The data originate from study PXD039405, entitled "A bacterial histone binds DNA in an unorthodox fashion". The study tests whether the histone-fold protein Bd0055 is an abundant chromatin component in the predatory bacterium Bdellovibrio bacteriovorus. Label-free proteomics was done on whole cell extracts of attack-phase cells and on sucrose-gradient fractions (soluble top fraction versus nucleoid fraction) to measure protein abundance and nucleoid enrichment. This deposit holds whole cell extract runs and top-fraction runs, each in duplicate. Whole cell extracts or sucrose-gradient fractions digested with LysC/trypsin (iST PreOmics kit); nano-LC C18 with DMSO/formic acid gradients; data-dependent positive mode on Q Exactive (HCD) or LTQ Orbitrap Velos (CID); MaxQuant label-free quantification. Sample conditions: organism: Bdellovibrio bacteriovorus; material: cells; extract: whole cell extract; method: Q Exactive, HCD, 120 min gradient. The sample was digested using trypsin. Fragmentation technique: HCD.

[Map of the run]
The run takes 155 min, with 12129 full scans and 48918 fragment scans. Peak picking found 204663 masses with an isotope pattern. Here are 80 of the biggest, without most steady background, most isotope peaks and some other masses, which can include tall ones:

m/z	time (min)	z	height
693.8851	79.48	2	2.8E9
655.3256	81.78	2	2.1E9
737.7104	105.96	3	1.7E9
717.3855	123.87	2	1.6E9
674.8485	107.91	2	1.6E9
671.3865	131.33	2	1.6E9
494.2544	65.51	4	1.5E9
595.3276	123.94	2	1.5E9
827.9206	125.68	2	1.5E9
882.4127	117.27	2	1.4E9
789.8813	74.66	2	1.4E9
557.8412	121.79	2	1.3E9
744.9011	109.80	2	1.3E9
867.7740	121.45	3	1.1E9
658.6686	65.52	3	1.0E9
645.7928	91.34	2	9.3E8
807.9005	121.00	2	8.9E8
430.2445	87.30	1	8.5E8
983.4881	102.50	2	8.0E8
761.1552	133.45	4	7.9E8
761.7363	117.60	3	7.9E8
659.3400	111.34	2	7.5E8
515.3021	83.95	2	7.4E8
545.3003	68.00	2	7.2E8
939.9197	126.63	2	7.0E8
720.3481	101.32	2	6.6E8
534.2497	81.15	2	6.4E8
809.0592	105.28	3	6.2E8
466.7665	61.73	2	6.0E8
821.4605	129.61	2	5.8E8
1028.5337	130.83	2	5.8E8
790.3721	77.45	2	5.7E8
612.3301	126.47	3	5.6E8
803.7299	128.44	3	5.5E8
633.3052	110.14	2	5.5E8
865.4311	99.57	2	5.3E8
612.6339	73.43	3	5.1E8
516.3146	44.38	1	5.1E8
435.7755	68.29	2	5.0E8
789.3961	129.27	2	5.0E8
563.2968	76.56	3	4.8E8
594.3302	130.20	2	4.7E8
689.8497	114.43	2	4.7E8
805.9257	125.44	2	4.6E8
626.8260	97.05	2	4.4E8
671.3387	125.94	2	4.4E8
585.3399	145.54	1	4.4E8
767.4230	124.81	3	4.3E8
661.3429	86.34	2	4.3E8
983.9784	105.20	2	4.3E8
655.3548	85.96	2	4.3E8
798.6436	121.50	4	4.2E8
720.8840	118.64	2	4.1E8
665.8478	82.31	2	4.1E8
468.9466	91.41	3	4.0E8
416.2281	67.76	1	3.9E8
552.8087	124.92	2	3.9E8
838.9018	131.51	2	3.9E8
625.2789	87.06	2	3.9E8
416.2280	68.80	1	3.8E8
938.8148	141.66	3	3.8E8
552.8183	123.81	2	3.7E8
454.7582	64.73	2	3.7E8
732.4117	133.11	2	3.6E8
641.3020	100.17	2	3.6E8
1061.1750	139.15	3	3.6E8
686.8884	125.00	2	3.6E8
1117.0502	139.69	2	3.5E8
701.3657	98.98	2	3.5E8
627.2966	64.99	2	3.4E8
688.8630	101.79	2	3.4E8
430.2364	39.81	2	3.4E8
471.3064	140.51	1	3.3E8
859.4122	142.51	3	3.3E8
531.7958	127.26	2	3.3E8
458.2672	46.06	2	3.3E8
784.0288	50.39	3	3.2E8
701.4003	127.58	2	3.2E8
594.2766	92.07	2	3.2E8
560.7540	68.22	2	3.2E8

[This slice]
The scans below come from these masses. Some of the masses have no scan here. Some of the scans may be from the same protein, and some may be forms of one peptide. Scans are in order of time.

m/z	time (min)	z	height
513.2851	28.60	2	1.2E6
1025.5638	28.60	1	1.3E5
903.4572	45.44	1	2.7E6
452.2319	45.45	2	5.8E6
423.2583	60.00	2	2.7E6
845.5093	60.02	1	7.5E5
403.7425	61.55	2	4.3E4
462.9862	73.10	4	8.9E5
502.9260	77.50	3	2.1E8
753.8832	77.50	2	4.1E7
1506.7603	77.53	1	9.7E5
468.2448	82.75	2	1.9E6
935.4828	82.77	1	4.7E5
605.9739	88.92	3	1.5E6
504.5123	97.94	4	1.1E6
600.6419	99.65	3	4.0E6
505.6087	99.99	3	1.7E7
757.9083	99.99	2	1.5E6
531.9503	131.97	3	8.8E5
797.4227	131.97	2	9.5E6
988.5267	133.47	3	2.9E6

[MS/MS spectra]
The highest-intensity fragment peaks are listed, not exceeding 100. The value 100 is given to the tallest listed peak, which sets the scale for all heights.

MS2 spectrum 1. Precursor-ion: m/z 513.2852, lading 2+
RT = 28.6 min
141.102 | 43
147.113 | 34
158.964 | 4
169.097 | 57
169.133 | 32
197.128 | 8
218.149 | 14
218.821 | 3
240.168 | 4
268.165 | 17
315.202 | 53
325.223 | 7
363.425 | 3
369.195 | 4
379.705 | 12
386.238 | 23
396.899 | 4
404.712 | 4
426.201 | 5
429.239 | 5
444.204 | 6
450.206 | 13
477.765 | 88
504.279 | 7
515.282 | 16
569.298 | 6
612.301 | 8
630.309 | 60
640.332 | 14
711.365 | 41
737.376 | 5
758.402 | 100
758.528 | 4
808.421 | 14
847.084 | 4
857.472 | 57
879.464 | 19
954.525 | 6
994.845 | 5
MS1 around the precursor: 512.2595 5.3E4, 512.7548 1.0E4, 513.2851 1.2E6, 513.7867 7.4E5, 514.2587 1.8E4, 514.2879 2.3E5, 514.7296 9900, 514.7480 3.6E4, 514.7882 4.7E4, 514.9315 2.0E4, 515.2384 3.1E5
Possible peptides:
#1 APVKDEAPAK: 0.99
Labelled peaks: 141.102 a2+, 147.113 y1+, 169.097 b2+, 169.133 internal-PV-CO, 197.128 internal-PV, 218.149 y2+, 240.168 a3+, 268.165 b3+, 315.202 y3+, 325.223 internal-PVK, 379.705 y7++, 386.238 y4+, 404.712 b8++, 429.239 y8++, 477.765 y9++, 504.279 precursor-H2O++, 515.282 y5+, 612.301 y6-H2O+, 630.309 y6+, 640.332 b6+, 711.365 b7+, 758.402 y7+, 808.421 b8+, 857.472 y8+, 954.525 y9+

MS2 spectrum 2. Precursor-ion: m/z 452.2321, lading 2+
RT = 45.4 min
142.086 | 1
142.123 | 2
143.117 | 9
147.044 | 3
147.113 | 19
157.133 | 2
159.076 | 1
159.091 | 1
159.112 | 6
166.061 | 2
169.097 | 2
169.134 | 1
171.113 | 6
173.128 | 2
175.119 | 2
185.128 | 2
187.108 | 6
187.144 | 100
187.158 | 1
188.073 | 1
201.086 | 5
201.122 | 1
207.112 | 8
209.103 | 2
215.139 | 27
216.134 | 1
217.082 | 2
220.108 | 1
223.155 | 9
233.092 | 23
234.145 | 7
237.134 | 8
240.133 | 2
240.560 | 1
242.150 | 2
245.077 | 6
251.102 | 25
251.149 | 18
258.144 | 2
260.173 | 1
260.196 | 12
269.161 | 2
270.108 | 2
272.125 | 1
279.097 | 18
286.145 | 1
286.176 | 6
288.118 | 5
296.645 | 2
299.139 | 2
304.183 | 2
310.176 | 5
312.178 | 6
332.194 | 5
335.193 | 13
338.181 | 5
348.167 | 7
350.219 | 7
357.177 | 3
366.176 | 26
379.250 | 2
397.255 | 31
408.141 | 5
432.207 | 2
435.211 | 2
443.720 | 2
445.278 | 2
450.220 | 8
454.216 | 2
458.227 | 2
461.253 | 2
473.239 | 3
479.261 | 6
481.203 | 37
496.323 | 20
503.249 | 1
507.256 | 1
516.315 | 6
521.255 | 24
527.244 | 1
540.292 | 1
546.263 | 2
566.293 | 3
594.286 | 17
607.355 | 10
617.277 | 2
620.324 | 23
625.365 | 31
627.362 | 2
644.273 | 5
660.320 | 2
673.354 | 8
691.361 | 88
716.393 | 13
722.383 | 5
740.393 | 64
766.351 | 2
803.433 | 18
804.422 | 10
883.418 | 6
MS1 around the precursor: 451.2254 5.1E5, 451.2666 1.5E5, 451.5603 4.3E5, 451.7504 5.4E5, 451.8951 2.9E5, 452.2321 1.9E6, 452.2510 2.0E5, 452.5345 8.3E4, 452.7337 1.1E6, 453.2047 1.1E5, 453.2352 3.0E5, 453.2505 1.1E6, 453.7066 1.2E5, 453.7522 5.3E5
Possible peptides:
#1 YDEVHLK: 0.99
Labelled peaks: 147.113 y1+, 251.102 a2+, 260.196 y2+, 279.097 b2+, 304.183 y5-H2O++, 348.167 internal-EVH-H2O, 350.219 internal-VHL, 366.176 internal-EVH, 397.255 y3+, 408.141 b3+, 443.720 precursor-NH3++, 479.261 internal-EVHL, 481.203 internal-DEVH, 496.323 y4+, 607.355 y5-H2O+, 625.365 y5+, 644.273 b5+, 722.383 y6-H2O+, 740.393 y6+
Probably co-isolated: VSAEALGQK, 2+, precursor 451.75. Ions: 187.108 b2+, 258.144 b3+, 332.194 y3+, 445.278 y4+, 458.227 b5+, 516.315 y5+, 716.393 y7+

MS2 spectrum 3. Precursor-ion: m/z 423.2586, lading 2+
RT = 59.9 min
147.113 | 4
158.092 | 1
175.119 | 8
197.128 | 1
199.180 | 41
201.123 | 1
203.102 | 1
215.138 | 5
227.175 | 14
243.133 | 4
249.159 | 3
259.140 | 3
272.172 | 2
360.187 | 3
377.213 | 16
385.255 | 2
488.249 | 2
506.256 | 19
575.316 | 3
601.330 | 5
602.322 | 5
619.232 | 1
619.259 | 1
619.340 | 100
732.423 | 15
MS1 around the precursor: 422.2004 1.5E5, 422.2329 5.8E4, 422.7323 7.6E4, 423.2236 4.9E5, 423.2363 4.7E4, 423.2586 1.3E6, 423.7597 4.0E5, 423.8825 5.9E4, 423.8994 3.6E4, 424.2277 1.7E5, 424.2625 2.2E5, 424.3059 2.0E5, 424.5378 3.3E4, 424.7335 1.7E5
Possible peptides:
#1 IILETTR: 0.99
Labelled peaks: 158.092 y1-NH3+, 175.119 y1+, 199.180 a2+, 203.102 internal-TT, 215.138 internal-LE-CO, 227.175 b2+, 243.133 internal-LE, 259.140 y2-NH3+, 360.187 y3-NH3+, 377.213 y3+, 488.249 y4-H2O+, 506.256 y4+, 601.330 y5-H2O+, 619.340 y5+, 732.423 y6+

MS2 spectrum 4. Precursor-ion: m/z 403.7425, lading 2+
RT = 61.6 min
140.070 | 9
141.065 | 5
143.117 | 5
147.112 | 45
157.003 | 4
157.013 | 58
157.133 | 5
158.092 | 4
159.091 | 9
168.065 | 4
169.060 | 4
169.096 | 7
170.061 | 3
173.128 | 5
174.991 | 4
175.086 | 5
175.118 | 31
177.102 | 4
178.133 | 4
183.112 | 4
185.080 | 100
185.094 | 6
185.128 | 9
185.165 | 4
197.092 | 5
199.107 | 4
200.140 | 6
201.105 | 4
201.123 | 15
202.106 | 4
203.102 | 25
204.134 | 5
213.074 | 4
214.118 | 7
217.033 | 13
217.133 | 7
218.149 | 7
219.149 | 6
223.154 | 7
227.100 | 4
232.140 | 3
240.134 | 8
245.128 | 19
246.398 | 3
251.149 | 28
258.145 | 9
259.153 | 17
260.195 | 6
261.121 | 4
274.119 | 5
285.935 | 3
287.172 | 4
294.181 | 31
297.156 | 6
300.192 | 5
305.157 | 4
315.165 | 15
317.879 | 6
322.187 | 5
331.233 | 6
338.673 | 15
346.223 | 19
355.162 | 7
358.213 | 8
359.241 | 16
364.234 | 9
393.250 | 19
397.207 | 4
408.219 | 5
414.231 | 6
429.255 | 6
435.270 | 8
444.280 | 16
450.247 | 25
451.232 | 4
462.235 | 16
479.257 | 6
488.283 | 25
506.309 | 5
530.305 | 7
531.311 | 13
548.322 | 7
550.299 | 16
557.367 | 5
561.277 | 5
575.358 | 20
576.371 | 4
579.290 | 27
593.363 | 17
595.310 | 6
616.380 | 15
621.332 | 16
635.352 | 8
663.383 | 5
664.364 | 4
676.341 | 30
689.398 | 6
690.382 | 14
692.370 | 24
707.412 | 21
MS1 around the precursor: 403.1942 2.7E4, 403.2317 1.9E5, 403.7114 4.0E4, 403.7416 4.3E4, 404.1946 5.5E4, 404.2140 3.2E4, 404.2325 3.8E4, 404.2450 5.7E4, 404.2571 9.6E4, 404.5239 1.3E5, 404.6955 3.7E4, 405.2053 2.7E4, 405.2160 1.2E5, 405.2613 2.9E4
Possible peptides:
#1 VNTVVFK: 0.99
Labelled peaks: 147.112 y1+, 197.092 b2-NH3+, 214.118 b2+, 287.172 a3+, 294.181 y2+, 297.156 b3-H2O+, 315.165 b3+, 393.250 y3+, 397.207 b4-NH3+, 414.231 b4+, 575.358 y5-H2O+, 593.363 y5+, 689.398 y6-H2O+, 690.382 y6-NH3+, 707.412 y6+
Probably co-isolated: NGFEALR, 2+, precursor 403.71. Ions: 175.118 y1+, 359.241 y3+, 488.283 y4+, 635.352 y5+, 692.370 y6+

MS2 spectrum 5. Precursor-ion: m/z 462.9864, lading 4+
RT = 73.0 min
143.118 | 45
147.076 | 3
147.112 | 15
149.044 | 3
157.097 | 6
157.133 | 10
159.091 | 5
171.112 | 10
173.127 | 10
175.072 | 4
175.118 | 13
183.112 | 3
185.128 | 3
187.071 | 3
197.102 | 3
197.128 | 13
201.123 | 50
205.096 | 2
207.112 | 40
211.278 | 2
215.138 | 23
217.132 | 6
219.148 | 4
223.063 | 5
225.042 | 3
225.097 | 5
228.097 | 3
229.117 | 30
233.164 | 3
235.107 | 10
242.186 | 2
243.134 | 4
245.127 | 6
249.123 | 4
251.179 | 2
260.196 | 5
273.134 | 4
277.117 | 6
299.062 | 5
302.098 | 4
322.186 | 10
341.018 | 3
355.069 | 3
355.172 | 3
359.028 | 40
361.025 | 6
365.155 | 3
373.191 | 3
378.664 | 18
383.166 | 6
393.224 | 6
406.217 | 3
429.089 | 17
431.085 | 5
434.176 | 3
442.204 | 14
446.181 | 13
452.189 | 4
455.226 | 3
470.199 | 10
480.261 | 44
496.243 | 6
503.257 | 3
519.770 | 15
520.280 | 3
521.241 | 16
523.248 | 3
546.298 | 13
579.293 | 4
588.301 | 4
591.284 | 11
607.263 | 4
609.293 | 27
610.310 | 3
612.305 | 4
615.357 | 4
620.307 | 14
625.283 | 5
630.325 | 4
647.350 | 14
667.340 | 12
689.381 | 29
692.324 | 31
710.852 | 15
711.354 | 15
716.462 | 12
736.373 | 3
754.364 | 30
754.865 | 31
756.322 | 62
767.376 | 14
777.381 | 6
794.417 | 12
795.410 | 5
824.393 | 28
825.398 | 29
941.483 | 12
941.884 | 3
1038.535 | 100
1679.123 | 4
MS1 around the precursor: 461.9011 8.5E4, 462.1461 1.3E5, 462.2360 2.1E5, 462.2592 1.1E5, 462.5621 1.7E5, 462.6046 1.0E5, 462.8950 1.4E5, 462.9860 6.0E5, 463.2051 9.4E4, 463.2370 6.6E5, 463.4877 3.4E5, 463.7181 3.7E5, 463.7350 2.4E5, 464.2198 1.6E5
Possible peptides:
#1 VEISSASHPFFTGK(+58.01)QR: 0.70
Labelled peaks: 175.118 y1+, 201.123 a2+, 229.117 b2+, 383.166 internal-SASH, 503.257 y13+++, 519.770 y8++, 546.298 y4+, 579.293 y9-H2O++, 588.301 y9++, 630.325 y5-NH3+, 647.350 y5+, 667.340 y11++, 710.852 y12++, 711.354 y12++ M+1, 754.364 y13++, 754.865 y13++ M+1, 777.381 y6-NH3+, 794.417 y6+, 941.483 y7+, 1038.535 y8+

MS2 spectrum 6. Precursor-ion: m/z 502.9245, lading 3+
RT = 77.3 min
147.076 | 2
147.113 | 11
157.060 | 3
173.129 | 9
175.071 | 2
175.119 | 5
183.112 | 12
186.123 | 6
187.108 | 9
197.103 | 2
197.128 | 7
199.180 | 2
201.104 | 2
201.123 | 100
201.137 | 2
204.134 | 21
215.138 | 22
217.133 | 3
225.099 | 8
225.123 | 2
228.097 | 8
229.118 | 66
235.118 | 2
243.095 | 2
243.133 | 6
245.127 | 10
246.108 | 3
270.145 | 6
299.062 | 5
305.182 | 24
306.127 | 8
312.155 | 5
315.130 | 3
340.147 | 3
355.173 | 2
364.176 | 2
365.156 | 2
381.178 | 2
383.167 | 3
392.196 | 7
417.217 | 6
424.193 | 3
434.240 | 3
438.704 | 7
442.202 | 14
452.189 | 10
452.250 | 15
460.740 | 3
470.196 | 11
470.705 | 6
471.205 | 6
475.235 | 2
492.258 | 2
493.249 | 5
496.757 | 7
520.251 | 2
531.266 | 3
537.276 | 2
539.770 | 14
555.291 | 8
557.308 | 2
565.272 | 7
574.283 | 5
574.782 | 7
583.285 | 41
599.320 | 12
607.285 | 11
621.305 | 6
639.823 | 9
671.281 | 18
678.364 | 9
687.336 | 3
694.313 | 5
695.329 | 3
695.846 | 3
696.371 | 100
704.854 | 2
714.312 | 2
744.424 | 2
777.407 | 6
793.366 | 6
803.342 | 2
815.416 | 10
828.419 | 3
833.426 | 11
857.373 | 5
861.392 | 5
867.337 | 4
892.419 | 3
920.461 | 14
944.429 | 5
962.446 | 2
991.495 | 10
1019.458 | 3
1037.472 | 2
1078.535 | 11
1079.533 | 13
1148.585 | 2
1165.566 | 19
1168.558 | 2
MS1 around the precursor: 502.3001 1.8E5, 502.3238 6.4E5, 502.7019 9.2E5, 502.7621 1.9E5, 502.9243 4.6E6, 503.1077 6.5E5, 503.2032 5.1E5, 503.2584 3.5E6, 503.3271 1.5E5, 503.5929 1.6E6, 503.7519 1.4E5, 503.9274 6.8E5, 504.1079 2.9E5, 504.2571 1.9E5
Possible peptides:
#1 VEISSASHPFFTGK: 0.99
Labelled peaks: 147.076 internal-SS-CO, 147.113 y1+, 157.060 internal-SS-H2O, 175.071 internal-SS, 186.123 y2-H2O+, 187.108 y2-NH3+, 197.103 internal-SH-CO, 201.123 a2+, 204.134 y2+, 215.138 internal-EI-CO, 217.133 internal-PF-CO, 225.099 internal-SH, 225.123 internal-EI-H2O, 228.097 internal-SSA-H2O, 229.118 b2+, 235.118 internal-HP, 243.133 internal-EI, 245.127 internal-PF, 246.108 internal-SSA, 305.182 y3+, 383.167 internal-SASH, 392.196 internal-PFF, 417.217 y7++, 434.240 y4-H2O+, 452.250 y4+, 460.740 y8++, 539.770 y10++, 574.283 y11-H2O++, 574.782 y11-H2O++ M+1, 583.285 y11++, 599.320 y5+, 639.823 y12++, 678.364 y6-H2O+, 696.371 y6+, 815.416 y7-H2O+, 833.426 y7+, 920.461 y8+, 991.495 y9+, 1078.535 y10+, 1079.533 y10+ M+1, 1165.566 y11+

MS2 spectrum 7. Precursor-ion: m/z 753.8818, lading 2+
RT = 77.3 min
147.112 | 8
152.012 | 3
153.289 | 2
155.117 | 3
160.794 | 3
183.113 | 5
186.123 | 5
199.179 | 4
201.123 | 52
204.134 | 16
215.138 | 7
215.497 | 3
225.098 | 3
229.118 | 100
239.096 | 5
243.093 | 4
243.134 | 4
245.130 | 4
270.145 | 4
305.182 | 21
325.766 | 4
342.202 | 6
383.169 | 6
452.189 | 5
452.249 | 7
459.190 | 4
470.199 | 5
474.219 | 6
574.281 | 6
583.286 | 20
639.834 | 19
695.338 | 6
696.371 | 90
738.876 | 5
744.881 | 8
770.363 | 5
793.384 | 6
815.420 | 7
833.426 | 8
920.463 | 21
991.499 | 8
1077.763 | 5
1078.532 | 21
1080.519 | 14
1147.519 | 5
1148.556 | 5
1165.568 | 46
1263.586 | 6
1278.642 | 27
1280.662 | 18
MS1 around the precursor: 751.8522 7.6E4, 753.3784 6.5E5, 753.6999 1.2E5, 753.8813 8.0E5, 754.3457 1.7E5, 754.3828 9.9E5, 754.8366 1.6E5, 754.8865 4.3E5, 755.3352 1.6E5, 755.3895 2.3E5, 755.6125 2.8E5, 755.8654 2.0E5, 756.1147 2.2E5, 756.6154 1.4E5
The same neutral mass as scan 6, at another charge and at about the same time. Shared peaks include scan 6's y6+, y7+, y8+, y9+, y10+, y11+, y11++ and y12++.
Possible peptides:
#1 VEISSASHPFFTGK: 0.99
Labelled peaks: 147.112 y1+, 186.123 y2-H2O+, 201.123 a2+, 204.134 y2+, 215.138 internal-EI-CO, 225.098 internal-SH, 229.118 b2+, 243.134 internal-EI, 245.130 internal-PF, 305.182 y3+, 342.202 b3+, 383.169 internal-SASH, 452.249 y4+, 574.281 y11-H2O++, 583.286 y11++, 639.834 y12++, 695.338 y13-H2O++, 696.371 y6+, 744.881 precursor-H2O++, 793.384 b8-H2O+, 815.420 y7-H2O+, 833.426 y7+, 920.463 y8+, 991.499 y9+, 1078.532 y10+, 1165.568 y11+, 1278.642 y12+

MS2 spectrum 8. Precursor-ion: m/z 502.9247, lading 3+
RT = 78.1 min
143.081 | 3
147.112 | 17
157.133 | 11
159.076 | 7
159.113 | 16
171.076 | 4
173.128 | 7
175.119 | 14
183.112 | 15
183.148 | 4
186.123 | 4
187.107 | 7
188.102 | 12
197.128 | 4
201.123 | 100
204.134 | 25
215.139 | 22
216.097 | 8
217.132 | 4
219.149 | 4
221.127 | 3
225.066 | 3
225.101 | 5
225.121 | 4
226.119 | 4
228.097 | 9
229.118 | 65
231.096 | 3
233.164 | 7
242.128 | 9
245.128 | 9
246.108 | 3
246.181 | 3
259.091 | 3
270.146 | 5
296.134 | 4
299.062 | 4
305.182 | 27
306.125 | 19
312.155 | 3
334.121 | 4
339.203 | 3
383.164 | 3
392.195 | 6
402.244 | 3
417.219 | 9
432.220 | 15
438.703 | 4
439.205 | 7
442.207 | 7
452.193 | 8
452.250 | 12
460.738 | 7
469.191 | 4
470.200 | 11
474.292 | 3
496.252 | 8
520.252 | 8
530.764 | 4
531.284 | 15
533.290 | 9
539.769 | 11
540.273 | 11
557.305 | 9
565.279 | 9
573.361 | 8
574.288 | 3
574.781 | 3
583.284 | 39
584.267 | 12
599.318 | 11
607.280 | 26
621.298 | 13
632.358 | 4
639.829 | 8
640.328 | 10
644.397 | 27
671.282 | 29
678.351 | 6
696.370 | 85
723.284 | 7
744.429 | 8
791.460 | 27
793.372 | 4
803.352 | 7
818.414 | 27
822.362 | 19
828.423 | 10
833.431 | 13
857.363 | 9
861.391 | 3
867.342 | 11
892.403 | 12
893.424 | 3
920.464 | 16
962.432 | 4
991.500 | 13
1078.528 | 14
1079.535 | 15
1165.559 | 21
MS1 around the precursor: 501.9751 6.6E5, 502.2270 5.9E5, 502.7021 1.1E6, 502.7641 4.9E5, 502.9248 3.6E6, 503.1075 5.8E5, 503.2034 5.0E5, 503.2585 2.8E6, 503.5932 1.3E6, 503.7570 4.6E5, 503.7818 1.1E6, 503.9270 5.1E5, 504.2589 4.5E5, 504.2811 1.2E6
The same precursor as scan 6. Shared peaks include scan 6's y8+, y8++, y9+, y10+, y10++, y11+, y11++ and y12++.
Possible peptides:
#1 VEISSASHPFFTGK: 0.99
Labelled peaks: 147.112 y1+, 159.076 internal-SA, 186.123 y2-H2O+, 187.107 y2-NH3+, 201.123 a2+, 204.134 y2+, 217.132 internal-PF-CO, 228.097 internal-SSA-H2O, 229.118 b2+, 245.128 internal-PF, 246.108 internal-SSA, 296.134 internal-ASH, 305.182 y3+, 383.164 internal-SASH, 392.195 internal-PFF, 417.219 y7++, 452.250 y4+, 460.738 y8++, 496.252 y9++, 530.764 y10-H2O++, 539.769 y10++, 540.273 y10++ M+1, 583.284 y11++, 599.318 y5+, 639.829 y12++, 640.328 y12++ M+1, 696.370 y6+, 833.431 y7+, 920.464 y8+, 991.500 y9+, 1078.528 y10+, 1079.535 y10+ M+1, 1165.559 y11+

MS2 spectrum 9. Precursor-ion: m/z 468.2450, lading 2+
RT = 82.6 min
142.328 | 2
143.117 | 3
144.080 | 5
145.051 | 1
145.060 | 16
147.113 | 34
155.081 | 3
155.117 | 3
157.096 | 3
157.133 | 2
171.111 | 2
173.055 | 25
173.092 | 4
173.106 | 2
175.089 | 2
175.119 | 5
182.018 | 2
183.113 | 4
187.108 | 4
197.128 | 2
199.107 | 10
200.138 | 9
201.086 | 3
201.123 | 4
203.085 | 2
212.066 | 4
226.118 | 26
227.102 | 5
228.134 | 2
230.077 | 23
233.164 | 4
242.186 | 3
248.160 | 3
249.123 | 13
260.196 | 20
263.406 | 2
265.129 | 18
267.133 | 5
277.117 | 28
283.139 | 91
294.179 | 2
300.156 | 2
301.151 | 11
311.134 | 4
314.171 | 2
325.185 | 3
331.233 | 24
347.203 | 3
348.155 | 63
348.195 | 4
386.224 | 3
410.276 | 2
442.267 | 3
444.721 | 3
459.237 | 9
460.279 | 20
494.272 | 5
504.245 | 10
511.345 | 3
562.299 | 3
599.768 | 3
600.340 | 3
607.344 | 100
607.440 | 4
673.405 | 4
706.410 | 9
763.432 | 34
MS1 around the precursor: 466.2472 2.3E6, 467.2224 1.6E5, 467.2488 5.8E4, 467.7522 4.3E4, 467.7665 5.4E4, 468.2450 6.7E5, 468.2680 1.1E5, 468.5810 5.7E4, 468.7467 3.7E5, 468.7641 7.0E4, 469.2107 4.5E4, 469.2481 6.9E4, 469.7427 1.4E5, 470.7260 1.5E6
Possible peptides:
#1 GDGVFEAIK: 0.99
Labelled peaks: 145.060 a2+, 147.113 y1+, 157.096 internal-GV, 173.055 b2+, 173.092 internal-EA-CO, 201.086 internal-EA, 212.066 b3-H2O+, 230.077 b3+, 242.186 y2-H2O+, 249.123 internal-FE-CO, 260.196 y2+, 277.117 internal-FE, 311.134 b4-H2O+, 314.171 internal-EAI, 331.233 y3+, 348.155 internal-FEA, 442.267 y4-H2O+, 459.237 precursor-H2O++, 460.279 y4+, 607.344 y5+, 706.410 y6+, 763.432 y7+

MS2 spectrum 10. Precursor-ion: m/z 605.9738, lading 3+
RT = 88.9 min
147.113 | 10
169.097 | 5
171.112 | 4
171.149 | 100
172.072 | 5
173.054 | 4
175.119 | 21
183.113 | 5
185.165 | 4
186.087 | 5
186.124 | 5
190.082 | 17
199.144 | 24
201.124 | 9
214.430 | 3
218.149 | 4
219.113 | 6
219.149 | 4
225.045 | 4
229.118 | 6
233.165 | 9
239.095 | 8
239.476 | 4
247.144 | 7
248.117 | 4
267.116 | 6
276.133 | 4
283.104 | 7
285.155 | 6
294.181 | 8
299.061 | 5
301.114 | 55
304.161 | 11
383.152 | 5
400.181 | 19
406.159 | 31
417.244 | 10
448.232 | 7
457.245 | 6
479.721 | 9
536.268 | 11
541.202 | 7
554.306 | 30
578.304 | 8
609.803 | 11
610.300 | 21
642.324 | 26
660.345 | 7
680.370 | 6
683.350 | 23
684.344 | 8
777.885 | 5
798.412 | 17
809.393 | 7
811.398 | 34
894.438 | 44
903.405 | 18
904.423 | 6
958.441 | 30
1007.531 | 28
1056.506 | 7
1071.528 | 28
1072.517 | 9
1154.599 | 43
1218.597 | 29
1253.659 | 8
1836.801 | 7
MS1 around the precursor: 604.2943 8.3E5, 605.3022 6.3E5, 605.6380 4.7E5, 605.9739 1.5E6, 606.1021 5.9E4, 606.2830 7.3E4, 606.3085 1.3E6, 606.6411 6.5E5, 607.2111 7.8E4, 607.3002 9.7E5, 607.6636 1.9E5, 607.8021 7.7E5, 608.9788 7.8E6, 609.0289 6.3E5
Possible peptides:
#1 VVDGQVFLM(+15.99)QEHLER: 0.99
Labelled peaks: 171.149 a2+, 173.054 internal-DG, 175.119 y1+, 186.087 internal-GQ, 199.144 b2+, 219.149 internal-VF-CO, 247.144 internal-VF, 285.155 internal-GQV, 301.114 internal-DGQ, 304.161 y2+, 400.181 internal-VDGQ, 417.244 y3+, 479.721 y7++, 536.268 y8++, 554.306 y4+, 609.803 y9++, 683.350 y5+, 809.393 y13++, 811.398 y6+, 894.438 y7-CH4SO+, 958.441 y7+, 1007.531 y8-CH4SO+, 1071.528 y8+, 1154.599 y9-CH4SO+, 1218.597 y9+, 1253.659 y10-CH4SO+

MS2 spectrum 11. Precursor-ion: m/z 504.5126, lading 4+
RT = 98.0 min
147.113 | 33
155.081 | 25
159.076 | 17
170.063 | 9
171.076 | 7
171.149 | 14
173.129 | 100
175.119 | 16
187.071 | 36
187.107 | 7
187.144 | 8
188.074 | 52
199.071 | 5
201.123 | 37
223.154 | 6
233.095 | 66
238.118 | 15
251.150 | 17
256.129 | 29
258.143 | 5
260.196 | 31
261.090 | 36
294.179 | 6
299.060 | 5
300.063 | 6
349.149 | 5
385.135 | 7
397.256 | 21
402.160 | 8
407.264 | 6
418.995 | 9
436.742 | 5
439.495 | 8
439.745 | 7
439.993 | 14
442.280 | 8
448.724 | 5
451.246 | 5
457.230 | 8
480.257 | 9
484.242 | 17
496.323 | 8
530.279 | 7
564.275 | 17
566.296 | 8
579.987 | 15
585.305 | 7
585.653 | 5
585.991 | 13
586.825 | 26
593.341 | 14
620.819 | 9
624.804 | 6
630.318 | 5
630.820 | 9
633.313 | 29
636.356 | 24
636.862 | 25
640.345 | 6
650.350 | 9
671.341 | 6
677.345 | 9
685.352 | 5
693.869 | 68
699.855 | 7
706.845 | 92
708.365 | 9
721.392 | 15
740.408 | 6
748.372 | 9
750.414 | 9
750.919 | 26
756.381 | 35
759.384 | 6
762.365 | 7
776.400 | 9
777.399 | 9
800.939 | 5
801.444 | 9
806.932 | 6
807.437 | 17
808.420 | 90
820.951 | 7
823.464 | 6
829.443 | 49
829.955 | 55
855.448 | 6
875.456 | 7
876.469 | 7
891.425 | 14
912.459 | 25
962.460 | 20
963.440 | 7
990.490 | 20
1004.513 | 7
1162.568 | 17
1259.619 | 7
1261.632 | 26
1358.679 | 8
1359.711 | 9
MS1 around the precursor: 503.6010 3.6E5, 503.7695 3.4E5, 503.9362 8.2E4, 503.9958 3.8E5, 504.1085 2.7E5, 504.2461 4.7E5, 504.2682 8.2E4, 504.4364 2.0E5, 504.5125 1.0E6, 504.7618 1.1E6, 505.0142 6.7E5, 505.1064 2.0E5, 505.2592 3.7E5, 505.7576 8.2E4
Against scan 2, this peptide measures about 1111.57 Da heavier. Shared peaks include that scan's y1+, y2+, y3+ and y4+.
Possible peptides:
#1 MEPGTIDVIRYDEVHLK: 0.99
Labelled peaks: 147.113 y1+, 233.095 a2+, 238.118 internal-PGT-H2O, 256.129 internal-PGT, 260.196 y2+, 261.090 b2+, 397.256 y3+, 484.242 internal-PGTID, 496.323 y4+, 530.279 y8++, 585.653 y15+++, 586.825 y9++, 636.356 y10++, 636.862 y10++ M+1, 685.352 y11-NH3++, 693.869 y11++, 750.414 y12++, 800.939 y13++, 801.444 y13++ M+1, 829.443 y14++

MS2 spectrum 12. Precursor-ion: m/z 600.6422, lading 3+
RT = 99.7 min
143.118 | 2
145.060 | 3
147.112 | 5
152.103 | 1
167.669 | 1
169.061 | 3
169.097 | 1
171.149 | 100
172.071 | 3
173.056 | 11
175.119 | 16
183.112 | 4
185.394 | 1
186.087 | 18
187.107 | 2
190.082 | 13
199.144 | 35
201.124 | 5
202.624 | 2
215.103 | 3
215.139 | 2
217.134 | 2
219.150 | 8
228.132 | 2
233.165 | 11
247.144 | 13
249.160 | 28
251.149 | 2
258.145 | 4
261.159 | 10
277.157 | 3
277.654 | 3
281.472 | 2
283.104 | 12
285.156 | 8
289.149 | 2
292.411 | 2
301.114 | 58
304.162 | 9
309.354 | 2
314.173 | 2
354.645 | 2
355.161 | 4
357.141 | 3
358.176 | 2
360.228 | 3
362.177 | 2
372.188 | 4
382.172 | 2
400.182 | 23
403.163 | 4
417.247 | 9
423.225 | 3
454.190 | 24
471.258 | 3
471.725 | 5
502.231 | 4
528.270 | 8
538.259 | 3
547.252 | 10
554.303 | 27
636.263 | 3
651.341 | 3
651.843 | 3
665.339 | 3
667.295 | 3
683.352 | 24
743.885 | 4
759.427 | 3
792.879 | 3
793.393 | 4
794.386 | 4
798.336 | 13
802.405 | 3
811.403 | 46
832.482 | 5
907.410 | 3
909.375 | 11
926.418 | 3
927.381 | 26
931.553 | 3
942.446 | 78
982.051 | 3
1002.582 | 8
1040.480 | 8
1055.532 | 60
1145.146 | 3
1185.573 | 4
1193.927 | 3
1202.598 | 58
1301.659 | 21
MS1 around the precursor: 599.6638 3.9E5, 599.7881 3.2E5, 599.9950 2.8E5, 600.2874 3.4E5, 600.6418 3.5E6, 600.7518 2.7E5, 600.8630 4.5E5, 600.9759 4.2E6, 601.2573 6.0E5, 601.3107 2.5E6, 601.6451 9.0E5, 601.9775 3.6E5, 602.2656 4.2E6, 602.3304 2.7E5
Against scan 10, the neutral mass is about 15.99 Da lighter. The peaks in common include that scan's b2+, y1+, y2+, y3+, y4+, y5+ and y6+. Moved by the same mass, divided by the ion's charge: scan 10's y7+ to 942.446, y7++ to 471.725, y8+ to 1055.532, y8++ to 528.270, y9+ to 1202.598.
Possible peptides:
#1 VVDGQVFLMQEHLER: 0.99
Labelled peaks: 145.060 internal-DG-CO, 171.149 a2+, 173.056 internal-DG, 175.119 y1+, 186.087 internal-GQ, 187.107 internal-VD-CO, 199.144 b2+, 215.103 internal-VD, 219.150 internal-VF-CO, 228.132 internal-QV, 233.165 internal-FL-CO, 247.144 internal-VF, 251.149 internal-HL, 261.159 internal-FL, 277.654 y4++, 285.156 internal-GQV, 301.114 internal-DGQ, 304.162 y2+, 314.173 b3+, 360.228 internal-VFL, 400.182 internal-VDGQ, 417.247 y3+, 471.725 y7++, 502.231 internal-LMQE, 528.270 y8++, 554.303 y4+, 651.341 y10++, 651.843 y10++ M+1, 665.339 y5-H2O+, 683.352 y5+, 743.885 y12++, 792.879 y13-NH3++, 793.393 y6-H2O+, 794.386 y6-NH3+, 811.403 y6+, 942.446 y7+, 1055.532 y8+, 1185.573 y9-NH3+, 1202.598 y9+, 1301.659 y10+

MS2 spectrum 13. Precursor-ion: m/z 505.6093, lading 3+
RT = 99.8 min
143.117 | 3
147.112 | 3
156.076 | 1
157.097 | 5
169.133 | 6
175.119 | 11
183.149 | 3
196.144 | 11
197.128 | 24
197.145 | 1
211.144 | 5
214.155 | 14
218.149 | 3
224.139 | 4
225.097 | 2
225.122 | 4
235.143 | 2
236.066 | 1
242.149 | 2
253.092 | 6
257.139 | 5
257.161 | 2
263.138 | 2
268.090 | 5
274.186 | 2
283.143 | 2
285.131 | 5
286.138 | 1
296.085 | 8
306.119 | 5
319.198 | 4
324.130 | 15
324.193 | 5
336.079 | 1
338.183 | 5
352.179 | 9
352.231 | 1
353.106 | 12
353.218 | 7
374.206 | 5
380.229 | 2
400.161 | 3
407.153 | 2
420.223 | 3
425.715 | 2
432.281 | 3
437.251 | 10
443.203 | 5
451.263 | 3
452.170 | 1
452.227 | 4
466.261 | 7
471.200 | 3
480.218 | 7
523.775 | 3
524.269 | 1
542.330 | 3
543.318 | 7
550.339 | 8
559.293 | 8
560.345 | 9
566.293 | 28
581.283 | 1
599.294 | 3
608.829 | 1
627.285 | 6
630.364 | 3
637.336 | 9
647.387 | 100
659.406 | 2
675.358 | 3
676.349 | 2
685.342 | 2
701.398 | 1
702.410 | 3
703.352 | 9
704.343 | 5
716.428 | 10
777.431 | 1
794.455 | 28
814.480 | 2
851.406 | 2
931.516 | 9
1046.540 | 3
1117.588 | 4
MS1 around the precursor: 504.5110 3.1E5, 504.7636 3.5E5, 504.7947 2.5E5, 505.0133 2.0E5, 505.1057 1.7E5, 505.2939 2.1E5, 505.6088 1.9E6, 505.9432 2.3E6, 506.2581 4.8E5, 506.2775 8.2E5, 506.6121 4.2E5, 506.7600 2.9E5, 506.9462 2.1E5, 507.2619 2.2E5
Possible peptides:
#1 QIGVADHFPLYVR: 0.99
Labelled peaks: 157.097 internal-GV, 175.119 y1+, 183.149 internal-PL-CO, 211.144 internal-PL, 214.155 a2+, 224.139 b2-H2O+, 225.097 internal-DH-CO, 225.122 b2-NH3+, 235.143 internal-YV-CO, 242.149 b2+, 253.092 internal-DH, 257.161 y2-NH3+, 263.138 internal-YV, 274.186 y2+, 286.138 internal-VAD, 324.130 internal-ADH, 324.193 y5++, 352.179 b7-H2O++, 374.206 internal-PLY, 380.229 b4-H2O+, 400.161 internal-DHF, 420.223 y3-NH3+, 425.715 b8-H2O++, 437.251 y3+, 451.263 b5-H2O+, 466.261 y7++, 471.200 internal-ADHF, 523.775 y8++, 550.339 y4+, 559.293 y9++, 566.293 b6-H2O+, 608.829 y10++, 630.364 y5-NH3+, 637.336 y11++, 647.387 y5+, 703.352 b7-H2O+, 704.343 b7-NH3+, 777.431 y6-NH3+, 794.455 y6+, 851.406 b8-NH3+, 931.516 y7+, 1046.540 y8+, 1117.588 y9+

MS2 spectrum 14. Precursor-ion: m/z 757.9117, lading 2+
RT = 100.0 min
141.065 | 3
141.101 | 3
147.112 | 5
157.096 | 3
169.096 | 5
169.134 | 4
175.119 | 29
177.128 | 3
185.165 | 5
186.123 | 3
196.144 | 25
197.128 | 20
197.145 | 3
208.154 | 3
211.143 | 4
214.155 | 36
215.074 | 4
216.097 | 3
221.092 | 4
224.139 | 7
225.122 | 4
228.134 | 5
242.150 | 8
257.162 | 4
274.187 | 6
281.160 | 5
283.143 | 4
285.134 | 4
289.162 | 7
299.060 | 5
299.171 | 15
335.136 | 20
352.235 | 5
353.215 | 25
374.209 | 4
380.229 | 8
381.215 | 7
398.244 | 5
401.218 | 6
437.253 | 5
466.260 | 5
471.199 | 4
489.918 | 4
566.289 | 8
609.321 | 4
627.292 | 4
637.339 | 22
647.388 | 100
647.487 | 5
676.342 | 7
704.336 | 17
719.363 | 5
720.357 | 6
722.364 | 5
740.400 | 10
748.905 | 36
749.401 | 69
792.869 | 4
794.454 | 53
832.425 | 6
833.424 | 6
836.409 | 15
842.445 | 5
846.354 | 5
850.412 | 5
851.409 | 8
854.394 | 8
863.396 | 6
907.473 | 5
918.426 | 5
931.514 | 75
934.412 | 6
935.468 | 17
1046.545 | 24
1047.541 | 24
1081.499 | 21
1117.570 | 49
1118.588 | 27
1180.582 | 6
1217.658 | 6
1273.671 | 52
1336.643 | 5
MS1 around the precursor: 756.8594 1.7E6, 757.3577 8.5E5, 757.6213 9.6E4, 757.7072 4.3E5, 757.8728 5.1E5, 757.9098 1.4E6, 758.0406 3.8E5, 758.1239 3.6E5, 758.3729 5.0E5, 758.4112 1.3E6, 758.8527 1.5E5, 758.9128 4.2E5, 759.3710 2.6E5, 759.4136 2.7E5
The same neutral mass as scan 13, in a different charge state and at about the same time. Shared peaks include that scan's y3+, y5+, y6+, y7+, y7++, y8+, y9+ and y11++.
Possible peptides:
#1 QIGVADHFPLYVR: 0.99
Labelled peaks: 157.096 internal-GV, 175.119 y1+, 211.143 internal-PL, 214.155 a2+, 224.139 b2-H2O+, 225.122 b2-NH3+, 228.134 internal-GVA, 242.150 b2+, 257.162 y2-NH3+, 274.187 y2+, 281.160 b3-H2O+, 285.134 internal-HF, 299.171 b3+, 374.209 internal-PLY, 380.229 b4-H2O+, 381.215 b4-NH3+, 398.244 b4+, 437.253 y3+, 466.260 y7++, 471.199 internal-ADHF, 566.289 b6-H2O+, 637.339 y11++, 647.388 y5+, 704.336 b7-NH3+, 748.905 precursor-H2O++, 749.401 precursor-NH3++, 794.454 y6+, 850.412 b8-H2O+, 851.409 b8-NH3+, 931.514 y7+, 1046.545 y8+, 1047.541 y8+ M+1, 1117.570 y9+, 1273.671 y11+

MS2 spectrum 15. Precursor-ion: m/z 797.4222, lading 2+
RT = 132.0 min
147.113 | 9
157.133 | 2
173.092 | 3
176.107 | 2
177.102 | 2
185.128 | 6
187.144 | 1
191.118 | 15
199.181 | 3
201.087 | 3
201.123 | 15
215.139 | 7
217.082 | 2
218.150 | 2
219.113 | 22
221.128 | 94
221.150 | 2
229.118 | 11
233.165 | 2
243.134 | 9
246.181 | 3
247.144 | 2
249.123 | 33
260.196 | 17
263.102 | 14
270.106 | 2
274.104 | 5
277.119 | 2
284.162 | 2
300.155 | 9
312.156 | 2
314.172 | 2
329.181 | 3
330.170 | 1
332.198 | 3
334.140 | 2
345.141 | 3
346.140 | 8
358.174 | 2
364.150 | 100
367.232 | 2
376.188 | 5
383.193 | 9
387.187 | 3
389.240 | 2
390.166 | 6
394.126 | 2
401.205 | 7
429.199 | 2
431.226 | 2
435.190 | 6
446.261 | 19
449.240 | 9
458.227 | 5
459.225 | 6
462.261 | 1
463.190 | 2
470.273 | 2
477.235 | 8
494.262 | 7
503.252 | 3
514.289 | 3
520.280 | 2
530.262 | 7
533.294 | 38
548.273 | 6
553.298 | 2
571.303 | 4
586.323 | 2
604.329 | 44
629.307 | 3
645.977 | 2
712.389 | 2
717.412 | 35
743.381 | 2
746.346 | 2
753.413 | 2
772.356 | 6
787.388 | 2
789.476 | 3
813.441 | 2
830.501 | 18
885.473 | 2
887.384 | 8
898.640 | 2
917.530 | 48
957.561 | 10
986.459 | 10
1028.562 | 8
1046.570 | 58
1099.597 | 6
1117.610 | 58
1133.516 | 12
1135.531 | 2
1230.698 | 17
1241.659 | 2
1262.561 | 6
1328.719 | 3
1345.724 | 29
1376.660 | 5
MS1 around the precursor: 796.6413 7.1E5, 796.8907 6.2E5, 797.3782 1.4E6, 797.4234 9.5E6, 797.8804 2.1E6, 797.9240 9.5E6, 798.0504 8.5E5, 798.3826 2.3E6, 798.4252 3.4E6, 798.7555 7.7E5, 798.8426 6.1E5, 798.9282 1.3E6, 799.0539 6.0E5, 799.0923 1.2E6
Possible peptides:
#1 TFDLAESLLASGELK: 0.99
Labelled peaks: 147.113 y1+, 157.133 internal-LA-CO, 173.092 internal-AE-CO, 185.128 internal-LA, 201.087 internal-AE, 201.123 internal-SL, 215.139 internal-EL-CO, 217.082 internal-ES, 221.128 a2+, 229.118 internal-DL, 243.134 internal-EL, 249.123 b2+, 260.196 y2+, 263.102 internal-FD, 274.104 internal-SGE, 300.155 internal-DLA, 314.172 internal-LAE, 329.181 internal-LASG, 345.141 internal-ASGE, 346.140 b3-H2O+, 364.150 b3+, 376.188 internal-FDL, 387.187 internal-SGEL, 389.240 y3+, 401.205 internal-LAES, 429.199 internal-DLAE, 446.261 y4+, 449.240 a4+, 459.225 b4-H2O+, 477.235 b4+, 520.280 a5+, 530.262 b5-H2O+, 533.294 y5+, 548.273 b5+, 586.323 y6-H2O+, 604.329 y6+, 717.412 y7+, 830.501 y8+, 917.530 y9+, 1028.562 y10-H2O+, 1046.570 y10+, 1099.597 y11-H2O+, 1117.610 y11+, 1230.698 y12+, 1345.724 y13+

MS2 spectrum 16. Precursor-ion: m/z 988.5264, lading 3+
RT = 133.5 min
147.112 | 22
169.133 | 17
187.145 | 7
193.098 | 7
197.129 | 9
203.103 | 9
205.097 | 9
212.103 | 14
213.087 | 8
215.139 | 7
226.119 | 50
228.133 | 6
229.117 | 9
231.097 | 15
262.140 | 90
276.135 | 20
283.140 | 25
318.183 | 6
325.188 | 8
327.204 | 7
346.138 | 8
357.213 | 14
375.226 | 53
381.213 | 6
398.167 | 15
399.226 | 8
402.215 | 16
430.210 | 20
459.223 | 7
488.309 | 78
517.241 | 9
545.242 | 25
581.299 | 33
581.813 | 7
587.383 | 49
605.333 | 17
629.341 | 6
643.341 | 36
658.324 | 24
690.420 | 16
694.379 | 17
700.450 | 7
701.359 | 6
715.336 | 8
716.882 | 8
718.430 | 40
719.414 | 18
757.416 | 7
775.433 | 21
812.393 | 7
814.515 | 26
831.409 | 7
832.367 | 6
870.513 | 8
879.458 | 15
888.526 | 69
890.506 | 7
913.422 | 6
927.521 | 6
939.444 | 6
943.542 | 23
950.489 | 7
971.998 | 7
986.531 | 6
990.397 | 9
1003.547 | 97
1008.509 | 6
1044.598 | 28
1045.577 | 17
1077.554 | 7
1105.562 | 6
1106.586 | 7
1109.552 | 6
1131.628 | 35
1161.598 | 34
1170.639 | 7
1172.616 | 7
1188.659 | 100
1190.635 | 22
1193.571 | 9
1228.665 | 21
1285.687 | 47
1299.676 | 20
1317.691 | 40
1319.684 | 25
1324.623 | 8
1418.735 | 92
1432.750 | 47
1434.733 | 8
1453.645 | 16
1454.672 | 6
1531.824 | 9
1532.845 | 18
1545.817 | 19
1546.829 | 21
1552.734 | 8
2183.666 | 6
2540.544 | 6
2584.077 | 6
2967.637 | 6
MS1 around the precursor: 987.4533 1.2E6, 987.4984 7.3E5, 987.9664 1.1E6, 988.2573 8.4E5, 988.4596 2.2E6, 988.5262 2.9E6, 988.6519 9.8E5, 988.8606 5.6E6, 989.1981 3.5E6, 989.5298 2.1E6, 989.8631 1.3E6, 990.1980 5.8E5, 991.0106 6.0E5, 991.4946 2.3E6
Possible peptides:
#1 KIDFTIGIDPQGFITEGSTENIVLIDK: 0.99
Labelled peaks: 147.112 y1+, 187.145 internal-TI-CO, 197.129 internal-TI-H2O, 203.103 internal-TE-CO, 205.097 internal-GF, 213.087 internal-DP, 215.139 internal-TI, 226.119 internal-PQ, 228.133 internal-NI, 229.117 internal-ID, 231.097 internal-TE, 262.140 y2+, 283.140 internal-PQG, 318.183 internal-GFI, 327.204 internal-NIV, 357.213 b3+, 375.226 y3+, 398.167 internal-DPQG, 399.226 internal-IGID, 430.210 internal-PQGF, 488.309 y4+, 587.383 y5+, 605.333 b5+, 643.341 b12++, 700.450 y6+, 701.359 y13-NH3++, 716.882 b13++, 757.416 b7-H2O+, 775.433 b7+, 814.515 y7+, 870.513 b8-H2O+, 879.458 b16-H2O++, 888.526 b8+, 943.542 y8+, 971.998 y18-H2O++, 986.531 b9-NH3+, 1003.547 b9+, 1044.598 y9+, 1131.628 y10+, 1170.639 y11-H2O+, 1188.659 y11+, 1228.665 b11+, 1285.687 b12+, 1299.676 y12-H2O+, 1317.691 y12+, 1418.735 y13+, 1432.750 b13+, 1531.824 y14+, 1545.817 b14+, 1546.829 b14+ M+1

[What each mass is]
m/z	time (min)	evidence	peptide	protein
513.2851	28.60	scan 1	APVKDEAPAK	Endonuclease/exonuclease/phosphatase domain-containing protein (Q6MKM8)
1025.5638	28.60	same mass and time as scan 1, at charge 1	APVKDEAPAK	Endonuclease/exonuclease/phosphatase domain-containing protein (Q6MKM8)
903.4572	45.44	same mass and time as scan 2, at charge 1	YDEVHLK	Endonuclease/exonuclease/phosphatase domain-containing protein (Q6MKM8)
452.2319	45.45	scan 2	YDEVHLK	Endonuclease/exonuclease/phosphatase domain-containing protein (Q6MKM8)
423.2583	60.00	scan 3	IILETTR	ilvE
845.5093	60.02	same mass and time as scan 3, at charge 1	IILETTR	ilvE
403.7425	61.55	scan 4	VNTVVFK	rpmE2
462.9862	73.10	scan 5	VEISSASHPFFTGK(+58.01)QR (uncertain)	rpmE2, if the peptide is right
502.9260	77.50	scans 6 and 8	VEISSASHPFFTGK	rpmE2
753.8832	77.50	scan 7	VEISSASHPFFTGK	rpmE2
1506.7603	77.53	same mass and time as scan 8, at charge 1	VEISSASHPFFTGK	rpmE2
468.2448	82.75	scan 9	GDGVFEAIK	ilvE
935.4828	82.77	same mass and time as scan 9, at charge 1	GDGVFEAIK	ilvE
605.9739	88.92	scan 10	VVDGQVFLM(+15.99)QEHLER	ilvE
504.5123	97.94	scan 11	MEPGTIDVIRYDEVHLK	Endonuclease/exonuclease/phosphatase domain-containing protein (Q6MKM8)
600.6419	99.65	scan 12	VVDGQVFLMQEHLER	ilvE
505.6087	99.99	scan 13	QIGVADHFPLYVR	Endonuclease/exonuclease/phosphatase domain-containing protein (Q6MKM8)
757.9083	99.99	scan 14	QIGVADHFPLYVR	Endonuclease/exonuclease/phosphatase domain-containing protein (Q6MKM8)
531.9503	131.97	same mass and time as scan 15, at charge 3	TFDLAESLLASGELK	ilvE
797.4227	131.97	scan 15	TFDLAESLLASGELK	ilvE
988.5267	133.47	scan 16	KIDFTIGIDPQGFITEGSTENIVLIDK	ilvE

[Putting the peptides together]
- Scans 1, 2, 11, 13 and 14: 4 peptides of Endonuclease/exonuclease/phosphatase domain-containing protein (Bd2360, Q6MKM8). These scans cover residues 322-338, 351-363 and 372-381 of its 395 residues.
- Scans 3, 9, 10, 12, 15 and 16: 5 peptides of Branched-chain amino acid aminotransferase (ilvE, Q6MMA2). These scans cover residues 56-79, 101-107, 194-220 and 241-255 of its 324 residues.
- Scans 4, 6, 7 and 8: 2 peptides of Large ribosomal subunit protein bL31B (rpmE2, Q6MRL0). These scans cover residues 9-15 and 48-61 of its 81 residues. Scan 5 may belong here too.